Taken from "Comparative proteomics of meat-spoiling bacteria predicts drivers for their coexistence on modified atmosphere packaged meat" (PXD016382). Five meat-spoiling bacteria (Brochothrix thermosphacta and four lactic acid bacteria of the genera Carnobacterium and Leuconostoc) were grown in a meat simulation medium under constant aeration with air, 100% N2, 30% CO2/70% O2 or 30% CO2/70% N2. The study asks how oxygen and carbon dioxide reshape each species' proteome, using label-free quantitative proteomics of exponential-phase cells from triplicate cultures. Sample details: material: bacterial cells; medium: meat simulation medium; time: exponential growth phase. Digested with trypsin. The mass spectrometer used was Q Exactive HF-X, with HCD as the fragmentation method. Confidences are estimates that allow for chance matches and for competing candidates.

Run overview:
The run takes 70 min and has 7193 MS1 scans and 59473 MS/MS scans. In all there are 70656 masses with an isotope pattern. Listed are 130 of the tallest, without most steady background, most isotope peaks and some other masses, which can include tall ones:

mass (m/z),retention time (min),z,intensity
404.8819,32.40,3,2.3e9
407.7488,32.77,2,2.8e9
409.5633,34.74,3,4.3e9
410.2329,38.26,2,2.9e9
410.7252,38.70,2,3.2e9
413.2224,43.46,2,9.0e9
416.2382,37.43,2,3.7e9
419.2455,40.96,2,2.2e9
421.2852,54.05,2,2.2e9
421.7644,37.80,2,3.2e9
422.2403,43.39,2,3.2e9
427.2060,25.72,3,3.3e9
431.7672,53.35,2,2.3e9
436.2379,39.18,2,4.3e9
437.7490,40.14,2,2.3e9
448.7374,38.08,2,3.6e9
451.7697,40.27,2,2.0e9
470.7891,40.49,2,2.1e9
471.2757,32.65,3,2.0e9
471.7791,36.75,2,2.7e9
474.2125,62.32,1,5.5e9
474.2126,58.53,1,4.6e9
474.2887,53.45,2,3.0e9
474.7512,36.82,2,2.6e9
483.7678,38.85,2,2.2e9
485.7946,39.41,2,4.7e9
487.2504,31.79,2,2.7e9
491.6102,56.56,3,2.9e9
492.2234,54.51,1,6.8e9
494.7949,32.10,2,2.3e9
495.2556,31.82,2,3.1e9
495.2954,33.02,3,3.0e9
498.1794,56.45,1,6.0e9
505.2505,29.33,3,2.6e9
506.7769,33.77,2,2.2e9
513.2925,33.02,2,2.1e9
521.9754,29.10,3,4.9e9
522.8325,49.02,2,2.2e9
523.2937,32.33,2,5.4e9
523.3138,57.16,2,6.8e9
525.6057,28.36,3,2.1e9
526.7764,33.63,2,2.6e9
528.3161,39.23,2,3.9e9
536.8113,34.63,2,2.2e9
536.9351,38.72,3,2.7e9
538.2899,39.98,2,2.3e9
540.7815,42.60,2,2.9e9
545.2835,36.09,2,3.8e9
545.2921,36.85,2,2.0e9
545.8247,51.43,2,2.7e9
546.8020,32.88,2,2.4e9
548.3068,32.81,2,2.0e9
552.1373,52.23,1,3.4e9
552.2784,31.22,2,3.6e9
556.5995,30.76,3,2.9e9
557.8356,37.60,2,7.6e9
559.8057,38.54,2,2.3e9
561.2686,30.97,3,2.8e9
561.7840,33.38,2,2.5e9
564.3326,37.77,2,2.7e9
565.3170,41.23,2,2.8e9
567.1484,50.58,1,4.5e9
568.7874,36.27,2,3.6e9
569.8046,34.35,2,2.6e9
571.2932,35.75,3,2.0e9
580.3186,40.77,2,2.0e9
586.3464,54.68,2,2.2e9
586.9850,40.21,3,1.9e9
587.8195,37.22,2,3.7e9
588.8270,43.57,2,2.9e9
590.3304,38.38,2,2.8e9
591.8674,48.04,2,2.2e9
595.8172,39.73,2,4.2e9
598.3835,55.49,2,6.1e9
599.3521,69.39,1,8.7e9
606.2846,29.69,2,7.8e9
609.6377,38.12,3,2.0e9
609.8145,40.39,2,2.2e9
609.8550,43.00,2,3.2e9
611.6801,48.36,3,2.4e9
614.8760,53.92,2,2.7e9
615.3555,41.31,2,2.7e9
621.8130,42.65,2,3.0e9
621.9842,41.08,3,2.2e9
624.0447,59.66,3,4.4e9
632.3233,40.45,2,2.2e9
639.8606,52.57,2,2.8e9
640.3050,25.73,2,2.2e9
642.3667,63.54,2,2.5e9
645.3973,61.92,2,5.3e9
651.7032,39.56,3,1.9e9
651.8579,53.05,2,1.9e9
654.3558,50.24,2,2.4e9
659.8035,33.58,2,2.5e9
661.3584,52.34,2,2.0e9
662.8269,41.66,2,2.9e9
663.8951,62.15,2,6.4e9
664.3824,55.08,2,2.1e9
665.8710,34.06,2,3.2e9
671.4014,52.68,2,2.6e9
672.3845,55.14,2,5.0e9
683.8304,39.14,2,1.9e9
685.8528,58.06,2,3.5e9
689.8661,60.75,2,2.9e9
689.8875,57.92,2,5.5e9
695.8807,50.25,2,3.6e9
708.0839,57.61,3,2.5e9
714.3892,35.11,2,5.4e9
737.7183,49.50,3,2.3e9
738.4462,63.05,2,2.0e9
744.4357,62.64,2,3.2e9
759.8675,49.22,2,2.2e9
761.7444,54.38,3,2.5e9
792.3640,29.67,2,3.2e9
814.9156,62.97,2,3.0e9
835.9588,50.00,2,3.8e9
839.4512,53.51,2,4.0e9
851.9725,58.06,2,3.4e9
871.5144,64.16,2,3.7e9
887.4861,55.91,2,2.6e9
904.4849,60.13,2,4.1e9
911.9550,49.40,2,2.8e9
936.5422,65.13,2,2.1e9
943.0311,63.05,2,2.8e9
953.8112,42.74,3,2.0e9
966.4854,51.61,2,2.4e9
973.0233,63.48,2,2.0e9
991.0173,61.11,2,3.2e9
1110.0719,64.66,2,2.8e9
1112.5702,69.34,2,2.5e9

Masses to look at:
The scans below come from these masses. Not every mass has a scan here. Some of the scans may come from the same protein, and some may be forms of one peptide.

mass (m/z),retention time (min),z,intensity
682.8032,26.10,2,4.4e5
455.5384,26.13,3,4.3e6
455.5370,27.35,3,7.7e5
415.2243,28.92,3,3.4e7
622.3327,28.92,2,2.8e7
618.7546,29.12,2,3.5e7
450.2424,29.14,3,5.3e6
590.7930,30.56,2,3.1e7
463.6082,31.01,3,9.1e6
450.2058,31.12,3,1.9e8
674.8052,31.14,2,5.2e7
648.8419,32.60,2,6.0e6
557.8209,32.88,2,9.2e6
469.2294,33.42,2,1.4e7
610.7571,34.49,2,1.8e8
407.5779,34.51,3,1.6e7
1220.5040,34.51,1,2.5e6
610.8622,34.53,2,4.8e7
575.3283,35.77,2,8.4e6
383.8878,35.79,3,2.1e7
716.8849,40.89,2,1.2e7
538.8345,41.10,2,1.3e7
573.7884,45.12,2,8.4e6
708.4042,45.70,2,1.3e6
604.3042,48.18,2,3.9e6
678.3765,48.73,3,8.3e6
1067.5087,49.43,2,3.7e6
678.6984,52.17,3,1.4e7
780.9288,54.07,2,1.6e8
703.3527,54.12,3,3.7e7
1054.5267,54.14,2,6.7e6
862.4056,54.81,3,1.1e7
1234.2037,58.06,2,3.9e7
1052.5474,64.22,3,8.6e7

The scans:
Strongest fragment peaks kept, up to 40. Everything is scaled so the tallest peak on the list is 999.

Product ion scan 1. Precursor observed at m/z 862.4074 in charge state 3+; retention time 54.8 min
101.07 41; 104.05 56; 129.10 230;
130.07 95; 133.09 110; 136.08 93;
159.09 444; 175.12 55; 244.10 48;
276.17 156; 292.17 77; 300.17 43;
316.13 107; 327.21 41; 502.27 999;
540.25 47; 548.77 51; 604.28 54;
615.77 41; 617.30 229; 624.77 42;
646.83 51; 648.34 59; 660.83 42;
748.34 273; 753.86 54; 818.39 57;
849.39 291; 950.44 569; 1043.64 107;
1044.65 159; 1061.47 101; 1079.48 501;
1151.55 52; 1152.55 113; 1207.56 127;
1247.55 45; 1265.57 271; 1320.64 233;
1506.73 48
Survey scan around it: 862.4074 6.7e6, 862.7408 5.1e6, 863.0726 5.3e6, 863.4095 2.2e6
Interpretation: YKGLGEMNADQLWETTMDPETR
Probability: 99%
From: DNA topoisomerase 4 subunit B (parE, A0AAW8RG15)
Assignments:
101.07 → imm(Q)
104.05 → imm(M)
136.08 → imm(Y)
159.09 → imm(W)
175.12 → y(1)
244.10 → int(DQ)
276.17 → y(2)
292.17 → b(2)
316.13 → int(WE)
502.27 → y(4)
540.25 → b(10)²⁺
604.28 → b(11)²⁺
617.30 → y(5)
624.77 → y(10)-NH3²⁺
648.34 → b(6)
660.83 → b(12)²⁺
748.34 → y(6)
753.86 → b(13)²⁺
818.39 → b(14)²⁺
849.39 → y(7)
950.44 → y(8)
1207.56 → b(11)
1247.55 → y(10)-H2O
1265.57 → y(10)
1320.64 → b(12)
1506.73 → b(13)

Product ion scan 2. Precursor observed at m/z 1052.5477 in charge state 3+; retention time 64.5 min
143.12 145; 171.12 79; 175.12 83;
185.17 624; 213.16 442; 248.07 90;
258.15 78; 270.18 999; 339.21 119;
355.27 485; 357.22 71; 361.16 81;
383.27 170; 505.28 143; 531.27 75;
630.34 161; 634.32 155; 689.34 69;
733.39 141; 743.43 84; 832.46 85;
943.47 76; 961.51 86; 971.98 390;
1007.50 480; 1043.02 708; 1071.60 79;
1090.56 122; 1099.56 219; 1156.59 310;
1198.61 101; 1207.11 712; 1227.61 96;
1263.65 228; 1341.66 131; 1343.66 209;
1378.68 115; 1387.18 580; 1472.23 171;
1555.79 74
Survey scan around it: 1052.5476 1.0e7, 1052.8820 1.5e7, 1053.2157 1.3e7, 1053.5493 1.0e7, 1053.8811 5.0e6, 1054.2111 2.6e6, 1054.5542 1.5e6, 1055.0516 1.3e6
Interpretation: VIGISC(cam)ITNLAAGMQATLNHEEVVETTQR
Probability: 99%
From: Purine nucleoside phosphorylase (CKN69_05980, A0A7Z8G4G9)
Assignments:
143.12 → int(IG-CO)
171.12 → int(IG)
175.12 → y(1)
185.17 → a(2)
213.16 → b(2)
248.07 → int(SC(cam))
258.15 → int(GIS)
270.18 → b(3)
355.27 → a(4)
361.16 → int(ISC(cam))
383.27 → b(4)
505.28 → y(4)
630.34 → b(6)
634.32 → y(5)
733.39 → y(6)
832.46 → y(7)
943.47 → y(16)²⁺
961.51 → y(8)
971.98 → y(17)²⁺
1007.50 → y(18)²⁺
1043.02 → y(19)²⁺
1071.60 → b(10)
1090.56 → y(9)
1099.56 → y(20)²⁺
1156.59 → y(21)²⁺
1198.61 → y(22)-NH3²⁺
1207.11 → y(22)²⁺
1227.61 → y(10)
1263.65 → y(23)²⁺
1341.66 → y(11)
1343.66 → y(24)²⁺
1378.68 → y(25)-NH3²⁺
1387.18 → y(25)²⁺
1472.23 → y(27)²⁺
1555.79 → y(13)

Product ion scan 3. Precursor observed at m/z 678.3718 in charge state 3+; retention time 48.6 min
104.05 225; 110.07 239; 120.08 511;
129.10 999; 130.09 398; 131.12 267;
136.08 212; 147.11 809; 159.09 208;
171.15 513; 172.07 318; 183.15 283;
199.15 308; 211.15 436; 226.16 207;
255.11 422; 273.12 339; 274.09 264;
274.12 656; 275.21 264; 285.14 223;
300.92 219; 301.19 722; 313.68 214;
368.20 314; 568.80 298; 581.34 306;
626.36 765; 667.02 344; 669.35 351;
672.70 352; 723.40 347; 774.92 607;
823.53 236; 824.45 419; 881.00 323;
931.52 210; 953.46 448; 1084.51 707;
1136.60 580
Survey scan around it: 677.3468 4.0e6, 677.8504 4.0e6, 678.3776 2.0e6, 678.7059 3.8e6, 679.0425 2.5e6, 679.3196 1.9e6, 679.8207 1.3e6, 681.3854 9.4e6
Interpretation: NGTIVHFKPDETIFSTVK
Probability: 90%
From: DNA topoisomerase 4 subunit B (parE, A0AAW8RG15)
Assignments:
110.07 → imm(H)
120.08 → imm(F)
129.10 → y(1)-H2O
130.09 → y(1)-NH3
147.11 → y(1)
172.07 → b(2)
226.16 → int(KP)
255.11 → b(3)-H2O
273.12 → b(3)
285.14 → int(HF)
368.20 → b(4)-H2O
568.80 → y(10)²⁺
581.34 → y(5)
672.70 → precursor-NH3³⁺
774.92 → y(13)²⁺
824.45 → y(14)²⁺
881.00 → y(15)²⁺
931.52 → y(16)²⁺
1136.60 → y(10)

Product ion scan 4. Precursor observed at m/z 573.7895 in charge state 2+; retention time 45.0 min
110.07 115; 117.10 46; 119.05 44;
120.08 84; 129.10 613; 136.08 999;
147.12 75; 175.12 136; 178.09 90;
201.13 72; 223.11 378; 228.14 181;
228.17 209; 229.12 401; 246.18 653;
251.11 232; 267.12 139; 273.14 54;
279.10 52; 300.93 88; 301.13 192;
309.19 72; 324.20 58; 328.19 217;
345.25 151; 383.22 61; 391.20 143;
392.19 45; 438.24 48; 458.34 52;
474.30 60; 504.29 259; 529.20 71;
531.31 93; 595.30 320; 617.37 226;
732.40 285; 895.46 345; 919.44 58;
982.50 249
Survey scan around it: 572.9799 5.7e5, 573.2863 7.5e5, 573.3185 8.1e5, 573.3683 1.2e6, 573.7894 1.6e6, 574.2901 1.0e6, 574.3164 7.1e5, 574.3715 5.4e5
Interpretation: YSYDILSER as its M+1 isotope
Probability: 99%
From: DNA topoisomerase 4 subunit B (parE, A0AAW8RG15)
Assignments:
136.08 → imm(Y)
175.12 → y(1)
201.13 → int(LS)
223.11 → a(2)
229.12 → int(DI)
251.11 → b(2)
279.10 → int(YD)
309.19 → y(5)²⁺
391.20 → y(3)
504.29 → y(4)
529.20 → b(4)
617.37 → y(5)
732.40 → y(6)
895.46 → y(7)
982.50 → y(8)

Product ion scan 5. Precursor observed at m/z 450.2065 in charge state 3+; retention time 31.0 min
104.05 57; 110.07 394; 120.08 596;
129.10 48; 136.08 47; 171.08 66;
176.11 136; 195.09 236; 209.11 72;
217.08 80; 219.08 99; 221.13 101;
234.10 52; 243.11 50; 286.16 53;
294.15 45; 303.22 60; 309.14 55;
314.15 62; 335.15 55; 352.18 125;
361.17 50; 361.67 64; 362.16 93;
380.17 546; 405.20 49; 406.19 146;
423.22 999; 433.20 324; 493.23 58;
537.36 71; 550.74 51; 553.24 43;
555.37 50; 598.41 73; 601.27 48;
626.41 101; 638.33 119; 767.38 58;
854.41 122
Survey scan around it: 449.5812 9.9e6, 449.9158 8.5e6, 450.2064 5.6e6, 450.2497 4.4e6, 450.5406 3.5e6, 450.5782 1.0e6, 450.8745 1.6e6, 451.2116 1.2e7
Interpretation: FTDMSEGYDRK
Probability: 99%
From: Purine nucleoside phosphorylase (CKN69_05980, A0A7Z8G4G9)
Assignments:
104.05 → imm(M)
120.08 → imm(F)
129.10 → y(1)-H2O
136.08 → imm(Y)
221.13 → a(2)
303.22 → y(2)
493.23 → y(8)²⁺
550.74 → y(9)²⁺
601.27 → y(10)²⁺
638.33 → y(5)
767.38 → y(6)
854.41 → y(7)

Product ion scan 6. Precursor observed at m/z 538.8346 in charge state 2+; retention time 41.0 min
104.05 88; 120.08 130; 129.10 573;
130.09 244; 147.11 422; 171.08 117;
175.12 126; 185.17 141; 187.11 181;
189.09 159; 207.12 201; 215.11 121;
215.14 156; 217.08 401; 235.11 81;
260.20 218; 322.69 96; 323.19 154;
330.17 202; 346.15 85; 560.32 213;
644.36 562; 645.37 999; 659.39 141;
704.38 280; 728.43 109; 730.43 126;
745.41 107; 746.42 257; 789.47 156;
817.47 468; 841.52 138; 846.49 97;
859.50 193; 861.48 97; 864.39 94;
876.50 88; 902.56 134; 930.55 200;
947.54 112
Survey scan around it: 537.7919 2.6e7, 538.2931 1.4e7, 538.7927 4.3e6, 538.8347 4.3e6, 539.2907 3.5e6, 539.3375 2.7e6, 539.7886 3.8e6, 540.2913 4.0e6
Interpretation: LRESAFLLK
Probability: 90%
From: DNA topoisomerase 4 subunit B (parE, A0AAW8RG15)
Assignments:
120.08 → imm(F)
129.10 → y(1)-H2O
130.09 → y(1)-NH3
147.11 → y(1)
260.20 → y(2)
704.38 → b(6)
789.47 → a(7)
817.47 → b(7)
902.56 → a(8)
930.55 → b(8)
Probable co-eluting peptide: DVMAVGISQR (2+), giving y(1) 175.12, b(2) 215.11, b(3) 346.15, y(5) 560.32, y(6) 659.39, y(7) 730.43, y(8) 861.48

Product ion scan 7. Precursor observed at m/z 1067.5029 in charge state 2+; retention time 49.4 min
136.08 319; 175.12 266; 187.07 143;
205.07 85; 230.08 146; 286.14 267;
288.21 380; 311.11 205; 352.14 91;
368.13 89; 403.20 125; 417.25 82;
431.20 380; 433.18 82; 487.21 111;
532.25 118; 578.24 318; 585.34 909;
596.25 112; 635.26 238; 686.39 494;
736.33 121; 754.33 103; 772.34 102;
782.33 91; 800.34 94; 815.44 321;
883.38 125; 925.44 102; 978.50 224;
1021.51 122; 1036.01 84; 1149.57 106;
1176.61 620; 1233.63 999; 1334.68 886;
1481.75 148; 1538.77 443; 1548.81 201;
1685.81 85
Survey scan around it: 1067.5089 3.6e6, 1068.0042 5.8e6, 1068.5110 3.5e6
Interpretation: EGVYM(ox)GFTGPTYETPAEIR
Probability: 90%
From: Purine nucleoside phosphorylase (CKN69_05980, A0A7Z8G4G9)
Assignments:
136.08 → imm(Y)
175.12 → y(1)
187.07 → b(2)
205.07 → int(M(ox)G)
286.14 → b(3)
288.21 → y(2)
311.11 → int(YM(ox))
352.14 → int(M(ox)GF)
368.13 → int(YM(ox)G)
403.20 → int(FTGP)
417.25 → y(3)
431.20 → b(4)-H2O
532.25 → b(5)-CH4SO
578.24 → b(5)-H2O
585.34 → y(5)
596.25 → b(5)
635.26 → b(6)-H2O
686.39 → y(6)
772.34 → a(7)
782.33 → b(7)-H2O
800.34 → b(7)
815.44 → y(7)
883.38 → b(8)-H2O
978.50 → y(8)
1176.61 → y(10)
1233.63 → y(11)
1334.68 → y(12)
1481.75 → y(13)
1538.77 → y(14)
1685.81 → y(15)

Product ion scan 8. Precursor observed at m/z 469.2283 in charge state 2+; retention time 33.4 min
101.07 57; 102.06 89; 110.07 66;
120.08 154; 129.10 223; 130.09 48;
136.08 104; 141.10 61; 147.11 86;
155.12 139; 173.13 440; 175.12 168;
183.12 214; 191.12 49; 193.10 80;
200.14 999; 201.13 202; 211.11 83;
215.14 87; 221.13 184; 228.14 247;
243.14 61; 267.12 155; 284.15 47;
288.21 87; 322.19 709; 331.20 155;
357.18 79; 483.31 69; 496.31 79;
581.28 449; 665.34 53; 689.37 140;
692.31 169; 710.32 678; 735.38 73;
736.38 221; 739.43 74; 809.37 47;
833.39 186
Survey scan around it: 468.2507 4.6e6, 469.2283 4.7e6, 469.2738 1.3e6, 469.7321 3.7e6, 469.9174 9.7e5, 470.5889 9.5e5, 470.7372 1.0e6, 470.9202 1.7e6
Interpretation: NLEGSDFR
Probability: 98%
From: DNA topoisomerase 4 subunit B (parE, A0AAW8RG15)
Assignments:
102.06 → imm(E)
120.08 → imm(F)
175.12 → y(1)
200.14 → a(2)
211.11 → b(2)-NH3
215.14 → int(LE-CO)
228.14 → b(2)
243.14 → int(LE)
322.19 → y(2)
357.18 → b(3)
581.28 → y(5)
692.31 → y(6)-H2O
710.32 → y(6)

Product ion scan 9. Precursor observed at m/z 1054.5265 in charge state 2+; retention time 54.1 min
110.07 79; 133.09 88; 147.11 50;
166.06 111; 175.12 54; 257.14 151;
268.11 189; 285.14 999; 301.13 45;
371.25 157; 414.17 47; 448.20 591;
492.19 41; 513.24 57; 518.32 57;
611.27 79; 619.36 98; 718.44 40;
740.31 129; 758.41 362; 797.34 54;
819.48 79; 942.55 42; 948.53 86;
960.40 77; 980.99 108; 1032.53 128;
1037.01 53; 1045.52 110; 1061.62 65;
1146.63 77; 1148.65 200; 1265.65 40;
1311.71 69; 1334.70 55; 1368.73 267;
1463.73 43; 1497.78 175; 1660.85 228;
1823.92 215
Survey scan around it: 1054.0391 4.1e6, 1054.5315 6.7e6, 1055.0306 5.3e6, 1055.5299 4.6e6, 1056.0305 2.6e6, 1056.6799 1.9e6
Interpretation: FHYYEGYSLETVTFPVR
Probability: 99%
From: Purine nucleoside phosphorylase (CKN69_05980, A0A7Z8G4G9)
Assignments:
110.07 → imm(H)
175.12 → y(1)
257.14 → a(2)
285.14 → b(2)
301.13 → int(HY)
371.25 → y(3)
448.20 → b(3)
518.32 → y(4)
611.27 → b(4)
619.36 → y(5)
740.31 → b(5)
797.34 → b(6)
819.48 → y(7)
948.53 → y(8)
960.40 → b(7)
980.99 → y(16)²⁺
1045.52 → precursor-H2O²⁺
1061.62 → y(9)
1148.65 → y(10)
1311.71 → y(11)
1368.73 → y(12)
1497.78 → y(13)
1660.85 → y(14)
1823.92 → y(15)

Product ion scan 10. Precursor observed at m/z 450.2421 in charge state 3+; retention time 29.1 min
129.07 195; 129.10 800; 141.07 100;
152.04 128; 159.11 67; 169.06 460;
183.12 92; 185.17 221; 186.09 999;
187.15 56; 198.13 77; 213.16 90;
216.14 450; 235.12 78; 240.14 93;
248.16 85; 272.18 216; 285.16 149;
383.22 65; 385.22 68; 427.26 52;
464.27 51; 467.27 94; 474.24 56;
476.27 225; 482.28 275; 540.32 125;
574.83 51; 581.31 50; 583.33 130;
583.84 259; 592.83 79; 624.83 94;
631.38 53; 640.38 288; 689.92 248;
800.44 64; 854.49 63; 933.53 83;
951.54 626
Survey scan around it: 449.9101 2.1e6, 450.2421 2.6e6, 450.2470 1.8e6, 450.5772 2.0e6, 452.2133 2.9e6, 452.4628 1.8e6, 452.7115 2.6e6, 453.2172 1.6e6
Interpretation: VSTLM(ox)GDKVEPR as its M+1 isotope
Probability: 85%
From: DNA topoisomerase 4 subunit B (parE, A0AAW8RG15)
Assignments:
159.11 → a(2)
272.18 → y(2)
474.24 → y(8)²⁺
482.28 → y(4)-H2O
581.31 → y(10)²⁺
592.83 → y(11)-CH4SO²⁺
624.83 → y(11)²⁺
800.44 → y(7)

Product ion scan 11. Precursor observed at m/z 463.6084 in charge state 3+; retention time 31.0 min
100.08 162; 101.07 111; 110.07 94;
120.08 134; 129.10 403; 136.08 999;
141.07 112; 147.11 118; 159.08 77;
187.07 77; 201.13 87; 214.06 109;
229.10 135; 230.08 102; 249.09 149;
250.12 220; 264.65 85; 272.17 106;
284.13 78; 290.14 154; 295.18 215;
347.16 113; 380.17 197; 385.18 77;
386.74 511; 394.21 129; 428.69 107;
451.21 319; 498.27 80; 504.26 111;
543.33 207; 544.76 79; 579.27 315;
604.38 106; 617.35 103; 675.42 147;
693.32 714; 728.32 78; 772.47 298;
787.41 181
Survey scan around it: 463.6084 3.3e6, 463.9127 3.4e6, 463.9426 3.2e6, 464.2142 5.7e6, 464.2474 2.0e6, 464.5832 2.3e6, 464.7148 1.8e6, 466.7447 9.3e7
Interpretation: FKNGGIPADTLKK
Probability: 90%
From: DNA topoisomerase 4 subunit B (parE, A0AAW8RG15)
Assignments:
120.08 → imm(F)
129.10 → y(1)-H2O
147.11 → y(1)
229.10 → int(NGG)
284.13 → int(PAD)
386.74 → y(7)²⁺
504.26 → b(5)
604.38 → y(5)
617.35 → b(6)
675.42 → y(6)
772.47 → y(7)

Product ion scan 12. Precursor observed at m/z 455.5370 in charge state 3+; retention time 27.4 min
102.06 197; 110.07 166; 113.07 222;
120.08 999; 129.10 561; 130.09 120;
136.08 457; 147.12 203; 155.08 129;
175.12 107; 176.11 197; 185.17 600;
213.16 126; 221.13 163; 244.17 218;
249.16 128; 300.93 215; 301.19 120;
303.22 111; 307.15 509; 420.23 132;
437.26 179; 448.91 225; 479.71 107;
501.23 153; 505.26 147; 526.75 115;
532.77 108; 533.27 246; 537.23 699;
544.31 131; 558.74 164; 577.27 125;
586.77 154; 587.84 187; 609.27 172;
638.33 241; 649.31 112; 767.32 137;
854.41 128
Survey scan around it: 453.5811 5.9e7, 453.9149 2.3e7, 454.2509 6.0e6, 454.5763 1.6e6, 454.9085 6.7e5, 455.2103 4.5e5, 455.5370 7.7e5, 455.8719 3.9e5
Against scan 5, this peptide measures about 15.99 Da heavier. Shared peaks include that scan's y(2), y(5) and y(7). Shifted by that mass, divided by the ion's charge: that scan's y(8)²⁺ to 501.23, y(9)²⁺ to 558.74, y(10)²⁺ to 609.27.
Interpretation: FTDM(ox)SEGYDRK
Probability: 99%
From: Purine nucleoside phosphorylase (CKN69_05980, A0A7Z8G4G9)
Assignments:
102.06 → imm(E)
120.08 → imm(F)
129.10 → y(1)-H2O
130.09 → y(1)-NH3
136.08 → imm(Y)
147.12 → y(1)
221.13 → a(2)
303.22 → y(2)
501.23 → y(8)²⁺
526.75 → y(9)-CH4SO²⁺
558.74 → y(9)²⁺
577.27 → y(10)-CH4SO²⁺
609.27 → y(10)²⁺
638.33 → y(5)
854.41 → y(7)

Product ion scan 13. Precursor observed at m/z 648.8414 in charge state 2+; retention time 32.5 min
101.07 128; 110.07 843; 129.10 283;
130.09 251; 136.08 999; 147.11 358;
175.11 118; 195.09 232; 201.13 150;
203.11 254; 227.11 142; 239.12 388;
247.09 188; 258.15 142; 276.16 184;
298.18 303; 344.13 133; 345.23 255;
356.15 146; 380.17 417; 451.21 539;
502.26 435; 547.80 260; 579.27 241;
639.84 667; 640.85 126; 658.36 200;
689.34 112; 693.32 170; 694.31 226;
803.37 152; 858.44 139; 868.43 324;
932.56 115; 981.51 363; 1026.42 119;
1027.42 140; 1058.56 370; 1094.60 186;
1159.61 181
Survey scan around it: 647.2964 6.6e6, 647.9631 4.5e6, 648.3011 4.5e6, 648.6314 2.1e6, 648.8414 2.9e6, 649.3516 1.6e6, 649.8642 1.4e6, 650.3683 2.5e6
Interpretation: HTSLAEPTDGIR
Probability: 90%
From: histidine kinase (CKN69_10500, A0A7Z8G4S0)
Assignments:
110.07 → imm(H)
239.12 → b(2)
345.23 → y(3)
639.84 → precursor-H2O²⁺
658.36 → y(6)
858.44 → y(8)
1058.56 → y(10)
1159.61 → y(11)

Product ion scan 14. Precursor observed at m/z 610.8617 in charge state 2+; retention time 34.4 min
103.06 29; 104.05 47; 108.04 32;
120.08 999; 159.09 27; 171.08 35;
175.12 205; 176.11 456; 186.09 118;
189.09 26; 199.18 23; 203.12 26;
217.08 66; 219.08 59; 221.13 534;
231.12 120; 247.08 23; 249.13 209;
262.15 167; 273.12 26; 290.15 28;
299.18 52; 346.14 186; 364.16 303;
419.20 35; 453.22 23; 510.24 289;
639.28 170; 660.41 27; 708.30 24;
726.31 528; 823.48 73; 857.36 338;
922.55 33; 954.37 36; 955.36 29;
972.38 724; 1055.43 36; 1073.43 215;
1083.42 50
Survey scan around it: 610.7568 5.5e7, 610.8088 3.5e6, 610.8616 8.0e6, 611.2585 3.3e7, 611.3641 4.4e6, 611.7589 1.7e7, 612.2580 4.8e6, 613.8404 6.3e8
Interpretation: GQLVYGTLGGKK
Probability: 90%
From: Purine nucleoside phosphorylase (CKN69_05980, A0A7Z8G4G9)
Assignments:
299.18 → b(3)
660.41 → y(7)
823.48 → y(8)
922.55 → y(9)

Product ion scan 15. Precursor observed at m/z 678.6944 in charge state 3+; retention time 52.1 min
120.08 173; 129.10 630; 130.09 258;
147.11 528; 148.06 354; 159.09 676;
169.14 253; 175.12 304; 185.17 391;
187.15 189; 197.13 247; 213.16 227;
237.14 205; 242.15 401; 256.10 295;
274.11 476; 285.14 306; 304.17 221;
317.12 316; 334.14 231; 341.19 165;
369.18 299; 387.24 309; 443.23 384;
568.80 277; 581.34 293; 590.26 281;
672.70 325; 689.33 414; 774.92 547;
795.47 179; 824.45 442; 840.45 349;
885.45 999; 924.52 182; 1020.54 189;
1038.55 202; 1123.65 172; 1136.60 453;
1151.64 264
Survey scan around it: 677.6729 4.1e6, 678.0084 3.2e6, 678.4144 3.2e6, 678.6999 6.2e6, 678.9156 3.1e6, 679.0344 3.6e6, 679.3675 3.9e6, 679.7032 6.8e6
Against scan 3, the neutral mass is about 0.97 Da heavier. Recurring here: that scan's y(1), y(5), y(10), y(10)²⁺, y(13)²⁺ and y(14)²⁺.
Interpretation: N(deam)GTIVHFKPDETIFSTVK
Probability: 85%
From: DNA topoisomerase 4 subunit B (parE, A0AAW8RG15)
Assignments:
120.08 → imm(F)
129.10 → y(1)-H2O
130.09 → y(1)-NH3
147.11 → y(1)
256.10 → b(3)-H2O
274.11 → b(3)
341.19 → int(KPD)
369.18 → b(4)-H2O
568.80 → y(10)²⁺
581.34 → y(5)
672.70 → precursor-H2O³⁺
774.92 → y(13)²⁺
795.47 → y(7)
824.45 → y(14)²⁺
924.52 → y(8)
1136.60 → y(10)

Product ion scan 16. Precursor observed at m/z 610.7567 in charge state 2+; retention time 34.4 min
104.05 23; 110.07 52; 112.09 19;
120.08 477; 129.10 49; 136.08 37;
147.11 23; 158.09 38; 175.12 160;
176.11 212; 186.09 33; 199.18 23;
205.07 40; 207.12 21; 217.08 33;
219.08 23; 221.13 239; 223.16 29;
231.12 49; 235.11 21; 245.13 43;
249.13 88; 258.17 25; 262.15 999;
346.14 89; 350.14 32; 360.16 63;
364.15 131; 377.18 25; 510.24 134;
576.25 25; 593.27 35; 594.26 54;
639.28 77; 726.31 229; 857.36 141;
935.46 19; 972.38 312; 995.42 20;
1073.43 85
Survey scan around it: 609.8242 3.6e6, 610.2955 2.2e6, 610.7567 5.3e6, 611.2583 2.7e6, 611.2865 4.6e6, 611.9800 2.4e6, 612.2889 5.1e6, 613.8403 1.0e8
Against scan 5, the neutral mass is about 128.10 Da lighter. Shifted by that mass: scan 5's y(2) to 175.12 (y(1) here), y(5) to 510.24 (y(4) here), y(6) to 639.28 (y(5) here), y(7) to 726.31 (y(6) here).
Interpretation: FTDMSEGYDR
Probability: 99%
From: Purine nucleoside phosphorylase (CKN69_05980, A0A7Z8G4G9)
Assignments:
104.05 → imm(M)
112.09 → imm(R-NH3)
120.08 → imm(F)
136.08 → imm(Y)
158.09 → y(1)-NH3
175.12 → y(1)
217.08 → int(TD)
219.08 → int(MS)
221.13 → a(2)
231.12 → b(2)-H2O
249.13 → b(2)
346.14 → b(3)-H2O
350.14 → int(EGY)
364.15 → b(3)
510.24 → y(4)
639.28 → y(5)
726.31 → y(6)
857.36 → y(7)
972.38 → y(8)
1073.43 → y(9)

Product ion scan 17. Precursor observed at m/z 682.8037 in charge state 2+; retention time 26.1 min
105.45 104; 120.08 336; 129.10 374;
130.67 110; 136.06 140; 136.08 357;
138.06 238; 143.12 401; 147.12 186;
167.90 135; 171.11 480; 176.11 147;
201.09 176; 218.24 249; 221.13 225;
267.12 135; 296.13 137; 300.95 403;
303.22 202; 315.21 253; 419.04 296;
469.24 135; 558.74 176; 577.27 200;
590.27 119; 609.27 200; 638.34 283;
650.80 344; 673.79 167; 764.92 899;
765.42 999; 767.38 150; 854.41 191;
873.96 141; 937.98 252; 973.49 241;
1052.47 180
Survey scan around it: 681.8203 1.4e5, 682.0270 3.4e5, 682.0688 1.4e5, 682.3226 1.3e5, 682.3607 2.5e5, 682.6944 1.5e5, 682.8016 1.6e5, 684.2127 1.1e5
The same neutral mass as scan 12, at another charge. The peaks in common include scan 12's y(1), y(2), y(5), y(7), y(9)²⁺ and y(10)²⁺.
Interpretation: FTDM(ox)SEGYDRK
Probability: 99%
From: Purine nucleoside phosphorylase (CKN69_05980, A0A7Z8G4G9)
Assignments:
120.08 → imm(F)
129.10 → y(1)-H2O
136.08 → imm(Y)
147.12 → y(1)
221.13 → a(2)
303.22 → y(2)
558.74 → y(9)²⁺
577.27 → y(10)-CH4SO²⁺
609.27 → y(10)²⁺
638.34 → y(5)
650.80 → precursor-CH4SO²⁺
673.79 → precursor-H2O²⁺
767.38 → y(6)
854.41 → y(7)

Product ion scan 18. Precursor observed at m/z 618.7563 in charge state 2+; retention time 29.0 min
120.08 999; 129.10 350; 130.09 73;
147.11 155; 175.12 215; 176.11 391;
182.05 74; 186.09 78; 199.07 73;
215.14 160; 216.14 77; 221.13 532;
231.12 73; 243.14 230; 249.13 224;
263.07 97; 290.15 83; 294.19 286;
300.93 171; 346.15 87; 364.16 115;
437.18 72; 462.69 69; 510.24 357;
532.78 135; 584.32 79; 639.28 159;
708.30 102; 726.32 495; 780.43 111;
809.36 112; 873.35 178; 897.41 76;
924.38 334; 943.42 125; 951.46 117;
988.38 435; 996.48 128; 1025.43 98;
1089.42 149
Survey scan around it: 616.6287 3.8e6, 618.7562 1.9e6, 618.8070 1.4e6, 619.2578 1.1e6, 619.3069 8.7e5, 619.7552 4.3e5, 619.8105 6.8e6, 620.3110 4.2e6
Against scan 16, this peptide measures about 16.00 Da heavier. Recurring here: scan 16's b(2), y(1), y(4), y(5) and y(6). Shifted by that mass: scan 16's y(7) to 873.35, y(8) to 988.38, y(9) to 1089.42.
Interpretation: FTDM(ox)SEGYDR
Probability: 99%
From: Purine nucleoside phosphorylase (CKN69_05980, A0A7Z8G4G9)
Assignments:
120.08 → imm(F)
175.12 → y(1)
221.13 → a(2)
231.12 → b(2)-H2O
249.13 → b(2)
263.07 → int(DM(ox))
290.15 → y(2)
346.15 → b(3)-H2O
437.18 → y(7)²⁺
510.24 → y(4)
639.28 → y(5)
708.30 → y(6)-H2O
726.32 → y(6)
873.35 → y(7)
924.38 → y(8)-CH4SO
988.38 → y(8)
1025.43 → y(9)-CH4SO
1089.42 → y(9)

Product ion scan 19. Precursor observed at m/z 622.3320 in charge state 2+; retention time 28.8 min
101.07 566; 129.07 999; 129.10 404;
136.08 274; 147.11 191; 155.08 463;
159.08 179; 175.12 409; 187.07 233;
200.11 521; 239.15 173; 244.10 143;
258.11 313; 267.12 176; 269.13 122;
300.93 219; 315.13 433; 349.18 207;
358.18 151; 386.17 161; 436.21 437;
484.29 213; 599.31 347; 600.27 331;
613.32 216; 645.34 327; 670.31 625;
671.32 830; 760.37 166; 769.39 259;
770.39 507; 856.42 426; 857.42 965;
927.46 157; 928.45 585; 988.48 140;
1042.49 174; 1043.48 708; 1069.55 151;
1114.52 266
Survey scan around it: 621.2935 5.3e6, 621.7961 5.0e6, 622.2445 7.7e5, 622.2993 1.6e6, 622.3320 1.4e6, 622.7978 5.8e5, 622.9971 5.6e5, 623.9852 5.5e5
Interpretation: VRIDDAAQAER
Probability: 90%
From: DNA topoisomerase 4 subunit B (parE, A0AAW8RG15)
Assignments:
101.07 → imm(Q)
175.12 → y(1)
239.15 → b(2)-NH3
358.18 → y(3)-NH3
484.29 → b(4)
599.31 → b(5)
613.32 → precursor-H2O²⁺
645.34 → y(6)
760.37 → y(7)
988.48 → y(9)
1069.55 → b(10)
Probable co-eluting peptide: GAADASVAYSSDK (2+), giving b(2) 129.07, y(1) 147.11, b(3) 200.11, b(4) 315.13, y(3) 349.18, b(5) 386.17, y(4) 436.21, y(6) 670.31, y(7) 769.39, y(8) 856.42, y(10) 1042.49

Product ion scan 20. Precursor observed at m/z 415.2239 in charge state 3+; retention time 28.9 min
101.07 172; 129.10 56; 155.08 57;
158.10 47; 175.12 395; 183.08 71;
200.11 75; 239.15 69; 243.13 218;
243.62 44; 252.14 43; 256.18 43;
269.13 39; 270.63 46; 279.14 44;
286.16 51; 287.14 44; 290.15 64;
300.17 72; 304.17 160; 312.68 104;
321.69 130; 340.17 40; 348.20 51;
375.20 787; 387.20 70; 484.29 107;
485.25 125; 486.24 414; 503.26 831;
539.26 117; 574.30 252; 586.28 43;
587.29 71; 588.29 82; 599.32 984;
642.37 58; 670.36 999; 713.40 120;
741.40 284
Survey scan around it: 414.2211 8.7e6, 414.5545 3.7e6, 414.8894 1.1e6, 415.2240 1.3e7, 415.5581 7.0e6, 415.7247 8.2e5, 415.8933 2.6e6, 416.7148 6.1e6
The same neutral mass as scan 19, at another charge and at about the same time. The peaks in common include that scan's b(4), b(5) and y(1).
Interpretation: VRIDDAAQAER
Probability: 99%
From: DNA topoisomerase 4 subunit B (parE, A0AAW8RG15)
Assignments:
101.07 → imm(Q)
158.10 → y(1)-NH3
175.12 → y(1)
200.11 → int(AQ)
239.15 → b(2)-NH3
243.13 → y(4)-H2O²⁺
243.62 → y(4)-NH3²⁺
252.14 → y(4)²⁺
256.18 → b(2)
279.14 → y(5)-NH3²⁺
286.16 → y(2)-H2O
287.14 → y(2)-NH3
300.17 → b(5)²⁺
304.17 → y(2)
375.20 → y(3)
484.29 → b(4)
486.24 → y(4)-NH3
503.26 → y(4)
574.30 → y(5)
599.32 → b(5)
642.37 → a(6)
670.36 → b(6)
713.40 → a(7)
741.40 → b(7)

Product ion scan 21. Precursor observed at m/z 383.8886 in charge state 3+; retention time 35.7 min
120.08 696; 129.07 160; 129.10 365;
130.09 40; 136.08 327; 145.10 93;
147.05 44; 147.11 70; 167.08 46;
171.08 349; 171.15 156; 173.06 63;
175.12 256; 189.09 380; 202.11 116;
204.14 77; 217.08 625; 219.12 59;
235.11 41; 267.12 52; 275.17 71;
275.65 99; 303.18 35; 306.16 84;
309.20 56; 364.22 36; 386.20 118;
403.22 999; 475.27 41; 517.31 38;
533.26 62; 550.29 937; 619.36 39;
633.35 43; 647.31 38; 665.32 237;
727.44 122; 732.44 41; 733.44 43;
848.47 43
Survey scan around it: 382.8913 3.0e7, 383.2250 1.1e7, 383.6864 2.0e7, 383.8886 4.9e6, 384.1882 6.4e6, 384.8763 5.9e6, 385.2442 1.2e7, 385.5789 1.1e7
Interpretation: YMKPLIEAGK
Probability: 90%
From: DNA topoisomerase 4 subunit B (parE, A0AAW8RG15)
Assignments:
129.10 → y(1)-H2O
130.09 → y(1)-NH3
136.08 → imm(Y)
147.11 → y(1)
204.14 → y(2)
267.12 → a(2)
275.17 → y(3)
364.22 → y(7)²⁺
517.31 → y(5)
633.35 → b(5)
727.44 → y(7)

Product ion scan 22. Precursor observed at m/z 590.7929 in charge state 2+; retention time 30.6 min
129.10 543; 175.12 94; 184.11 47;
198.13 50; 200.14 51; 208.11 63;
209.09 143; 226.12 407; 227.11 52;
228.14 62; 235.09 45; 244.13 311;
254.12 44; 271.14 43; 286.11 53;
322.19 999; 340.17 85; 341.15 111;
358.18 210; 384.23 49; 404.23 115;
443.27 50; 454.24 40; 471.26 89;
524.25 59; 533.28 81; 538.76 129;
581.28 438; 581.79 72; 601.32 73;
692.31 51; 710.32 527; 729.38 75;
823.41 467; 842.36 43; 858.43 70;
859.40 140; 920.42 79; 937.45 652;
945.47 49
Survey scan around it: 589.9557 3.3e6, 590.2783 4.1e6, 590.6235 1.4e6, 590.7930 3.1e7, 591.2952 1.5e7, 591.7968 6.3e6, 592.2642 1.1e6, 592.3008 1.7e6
Compared with scan 8, the neutral mass is about 243.13 Da heavier. Recurring here: that scan's y(1), y(2), y(5) and y(6). Moved by the same mass: that scan's b(2) to 471.26 (b(4) here).
Interpretation: DKNLEGSDFR
Probability: 99%
From: DNA topoisomerase 4 subunit B (parE, A0AAW8RG15)
Assignments:
175.12 → y(1)
200.14 → int(NL-CO)
226.12 → b(2)-H2O
227.11 → b(2)-NH3
228.14 → int(NL)
244.13 → b(2)
322.19 → y(2)
340.17 → b(3)-H2O
341.15 → b(3)-NH3
358.18 → b(3)
443.27 → a(4)
454.24 → b(4)-NH3
471.26 → b(4)
524.25 → y(4)
533.28 → y(9)²⁺
581.28 → y(5)
581.79 → precursor-H2O²⁺
692.31 → y(6)-H2O
710.32 → y(6)
823.41 → y(7)
842.36 → b(8)-NH3
859.40 → b(8)
920.42 → y(8)-NH3
937.45 → y(8)

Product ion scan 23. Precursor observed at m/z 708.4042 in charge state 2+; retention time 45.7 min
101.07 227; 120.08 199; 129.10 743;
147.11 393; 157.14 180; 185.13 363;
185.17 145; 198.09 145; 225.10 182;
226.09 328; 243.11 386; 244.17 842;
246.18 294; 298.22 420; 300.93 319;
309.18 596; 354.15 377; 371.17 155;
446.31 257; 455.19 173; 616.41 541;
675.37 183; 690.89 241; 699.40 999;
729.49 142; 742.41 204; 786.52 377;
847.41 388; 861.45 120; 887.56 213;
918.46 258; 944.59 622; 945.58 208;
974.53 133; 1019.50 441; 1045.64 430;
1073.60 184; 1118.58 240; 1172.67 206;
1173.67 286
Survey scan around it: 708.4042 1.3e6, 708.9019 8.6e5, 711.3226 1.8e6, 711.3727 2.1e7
Interpretation: QNQTGTGIGLSIVK
Probability: 99%
From: histidine kinase (CKN69_10500, A0A7Z8G4S0)
Assignments:
101.07 → a(1)
129.10 → y(1)-H2O
147.11 → y(1)
225.10 → b(2)-H2O
226.09 → b(2)-NH3
243.11 → b(2)
246.18 → y(2)
354.15 → b(3)-NH3
371.17 → b(3)
446.31 → y(4)
455.19 → b(4)-NH3
616.41 → y(6)
699.40 → precursor-H2O²⁺
729.49 → y(7)
786.52 → y(8)
887.56 → y(9)
944.59 → y(10)
1045.64 → y(11)

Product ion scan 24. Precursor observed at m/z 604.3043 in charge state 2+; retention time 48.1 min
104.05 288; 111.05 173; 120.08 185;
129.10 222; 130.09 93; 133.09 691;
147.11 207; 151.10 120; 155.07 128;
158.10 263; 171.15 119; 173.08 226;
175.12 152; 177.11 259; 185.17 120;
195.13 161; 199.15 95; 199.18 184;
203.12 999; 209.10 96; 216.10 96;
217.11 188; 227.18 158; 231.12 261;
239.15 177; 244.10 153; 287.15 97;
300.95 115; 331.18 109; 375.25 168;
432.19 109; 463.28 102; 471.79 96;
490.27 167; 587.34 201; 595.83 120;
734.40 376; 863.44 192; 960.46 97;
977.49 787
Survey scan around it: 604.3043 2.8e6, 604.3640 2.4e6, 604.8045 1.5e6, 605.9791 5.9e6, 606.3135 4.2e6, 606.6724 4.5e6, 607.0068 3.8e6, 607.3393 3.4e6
Interpretation: MVNEMLDLSR
Probability: 99%
From: histidine kinase (CKN69_10500, A0A7Z8G4S0)
Assignments:
104.05 → imm(M)
175.12 → y(1)
203.12 → a(2)
231.12 → b(2)
490.27 → y(4)
734.40 → y(6)
863.44 → y(7)
960.46 → y(8)-NH3
977.49 → y(8)

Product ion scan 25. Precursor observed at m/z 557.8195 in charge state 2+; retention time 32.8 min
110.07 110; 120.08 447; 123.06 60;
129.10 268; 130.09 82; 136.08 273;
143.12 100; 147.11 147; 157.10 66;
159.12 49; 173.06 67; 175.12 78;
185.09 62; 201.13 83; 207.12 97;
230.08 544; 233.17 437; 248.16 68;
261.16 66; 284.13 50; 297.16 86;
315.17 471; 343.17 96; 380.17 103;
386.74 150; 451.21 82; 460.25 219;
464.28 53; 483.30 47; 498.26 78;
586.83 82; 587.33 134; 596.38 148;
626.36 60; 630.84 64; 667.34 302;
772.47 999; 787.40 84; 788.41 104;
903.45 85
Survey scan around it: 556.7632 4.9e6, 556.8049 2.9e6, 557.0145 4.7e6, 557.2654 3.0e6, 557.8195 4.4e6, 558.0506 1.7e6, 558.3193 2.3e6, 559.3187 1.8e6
Relative to scan 11, this peptide measures about 274.18 Da lighter. Recurring here: that scan's y(1), y(7) and y(7)²⁺. Moved by the same mass: that scan's b(5) to 230.08 (b(3) here), b(6) to 343.17 (b(4) here).
Interpretation: N(deam)GGIPADTLKK
Probability: 50%
From: DNA topoisomerase 4 subunit B (parE, A0AAW8RG15), if the peptide is right
Assignments:
129.10 → y(1)-H2O
130.09 → y(1)-NH3
147.11 → y(1)
173.06 → b(2)
230.08 → b(3)
284.13 → int(PAD)
315.17 → a(4)
343.17 → b(4)
386.74 → y(7)²⁺
498.26 → int(PADTL)
626.36 → int(PADTLK)
772.47 → y(7)

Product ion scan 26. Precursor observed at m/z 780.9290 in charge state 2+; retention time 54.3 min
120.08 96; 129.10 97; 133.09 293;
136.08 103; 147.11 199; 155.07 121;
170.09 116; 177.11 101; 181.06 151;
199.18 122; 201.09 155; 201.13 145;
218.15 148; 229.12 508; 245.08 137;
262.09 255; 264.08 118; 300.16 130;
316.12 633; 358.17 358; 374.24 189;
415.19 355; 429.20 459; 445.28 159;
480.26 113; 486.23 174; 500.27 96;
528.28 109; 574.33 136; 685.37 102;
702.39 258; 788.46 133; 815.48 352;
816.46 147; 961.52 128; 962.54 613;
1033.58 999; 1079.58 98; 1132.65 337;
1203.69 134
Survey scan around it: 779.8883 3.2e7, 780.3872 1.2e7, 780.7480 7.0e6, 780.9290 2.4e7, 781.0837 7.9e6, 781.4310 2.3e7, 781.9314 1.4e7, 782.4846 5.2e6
Interpretation: IDEAVAFIQEAGVAK
Probability: 99%
From: Purine nucleoside phosphorylase (CKN69_05980, A0A7Z8G4G9)
Assignments:
120.08 → imm(F)
129.10 → y(1)-H2O
147.11 → y(1)
201.09 → int(EA)
201.13 → a(2)
218.15 → y(2)
229.12 → b(2)
245.08 → int(DE)
300.16 → int(EAV)
316.12 → int(DEA)
358.17 → b(3)
374.24 → y(4)
415.19 → int(DEAV)
429.20 → b(4)
445.28 → y(5)
528.28 → b(5)
574.33 → y(6)
702.39 → y(7)
815.48 → y(8)
962.54 → y(9)
1033.58 → y(10)
1132.65 → y(11)
1203.69 → y(12)

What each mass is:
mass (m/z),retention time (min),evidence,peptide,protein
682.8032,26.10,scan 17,FTDM(ox)SEGYDRK,Purine nucleoside phosphorylase (A0A7Z8G4G9)
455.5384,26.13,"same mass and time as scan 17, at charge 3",FTDM(ox)SEGYDRK,Purine nucleoside phosphorylase (A0A7Z8G4G9)
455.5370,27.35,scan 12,FTDM(ox)SEGYDRK,Purine nucleoside phosphorylase (A0A7Z8G4G9)
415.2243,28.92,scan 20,VRIDDAAQAER,parE
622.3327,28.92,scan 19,VRIDDAAQAER,parE
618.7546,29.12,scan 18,FTDM(ox)SEGYDR,Purine nucleoside phosphorylase (A0A7Z8G4G9)
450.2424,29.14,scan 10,VSTLM(ox)GDKVEPR as its M+1 isotope,parE
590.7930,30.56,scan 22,DKNLEGSDFR,parE
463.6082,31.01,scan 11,FKNGGIPADTLKK,parE
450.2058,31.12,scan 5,FTDMSEGYDRK,Purine nucleoside phosphorylase (A0A7Z8G4G9)
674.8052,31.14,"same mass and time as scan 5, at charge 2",FTDMSEGYDRK,Purine nucleoside phosphorylase (A0A7Z8G4G9)
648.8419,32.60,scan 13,HTSLAEPTDGIR,histidine kinase (A0A7Z8G4S0)
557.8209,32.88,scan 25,N(deam)GGIPADTLKK (uncertain),"parE, if the peptide is right"
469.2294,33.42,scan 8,NLEGSDFR,parE
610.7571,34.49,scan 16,FTDMSEGYDR,Purine nucleoside phosphorylase (A0A7Z8G4G9)
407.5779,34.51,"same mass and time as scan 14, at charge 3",GQLVYGTLGGKK,Purine nucleoside phosphorylase (A0A7Z8G4G9)
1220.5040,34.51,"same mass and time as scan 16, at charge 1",FTDMSEGYDR,Purine nucleoside phosphorylase (A0A7Z8G4G9)
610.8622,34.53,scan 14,GQLVYGTLGGKK,Purine nucleoside phosphorylase (A0A7Z8G4G9)
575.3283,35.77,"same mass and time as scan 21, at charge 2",YMKPLIEAGK,parE
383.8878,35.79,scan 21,YMKPLIEAGK,parE
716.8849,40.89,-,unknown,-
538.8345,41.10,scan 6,LRESAFLLK,parE
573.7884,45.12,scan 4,YSYDILSER as its M+1 isotope,parE
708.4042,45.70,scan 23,QNQTGTGIGLSIVK,histidine kinase (A0A7Z8G4S0)
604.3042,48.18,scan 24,MVNEMLDLSR,histidine kinase (A0A7Z8G4S0)
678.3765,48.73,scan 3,NGTIVHFKPDETIFSTVK,parE
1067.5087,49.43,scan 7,EGVYM(ox)GFTGPTYETPAEIR,Purine nucleoside phosphorylase (A0A7Z8G4G9)
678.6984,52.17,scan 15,N(deam)GTIVHFKPDETIFSTVK,parE
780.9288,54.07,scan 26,IDEAVAFIQEAGVAK,Purine nucleoside phosphorylase (A0A7Z8G4G9)
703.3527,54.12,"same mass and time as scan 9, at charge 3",FHYYEGYSLETVTFPVR,Purine nucleoside phosphorylase (A0A7Z8G4G9)
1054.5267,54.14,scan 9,FHYYEGYSLETVTFPVR,Purine nucleoside phosphorylase (A0A7Z8G4G9)
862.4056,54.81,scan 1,YKGLGEMNADQLWETTMDPETR,parE
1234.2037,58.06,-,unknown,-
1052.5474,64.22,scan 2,VIGISC(cam)ITNLAAGMQATLNHEEVVETTQR,Purine nucleoside phosphorylase (A0A7Z8G4G9)

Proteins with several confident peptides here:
- Scans 1, 3, 4, 6, 8, 10, 11, 15, 19, 20, 21 and 22: 10 peptides of DNA topoisomerase 4 subunit B (parE, A0AAW8RG15). These scans cover residues 147-159, 167-202, 309-318, 522-531, 577-598, 603-613 and 615-626 of its 675 residues. Scan 25 may belong here too.
- Scans 2, 5, 7, 9, 12, 14, 16, 17, 18 and 26: 7 peptides of Purine nucleoside phosphorylase (CKN69_05980, A0A7Z8G4G9). These scans cover residues 9-23, 65-76, 84-100, 155-165, 183-201 and 229-257 of its 273 residues.
- Scans 13, 23 and 24: 3 peptides of histidine kinase (CKN69_10500, A0A7Z8G4S0). These scans cover residues 419-428, 497-508 and 558-571 of its 607 residues.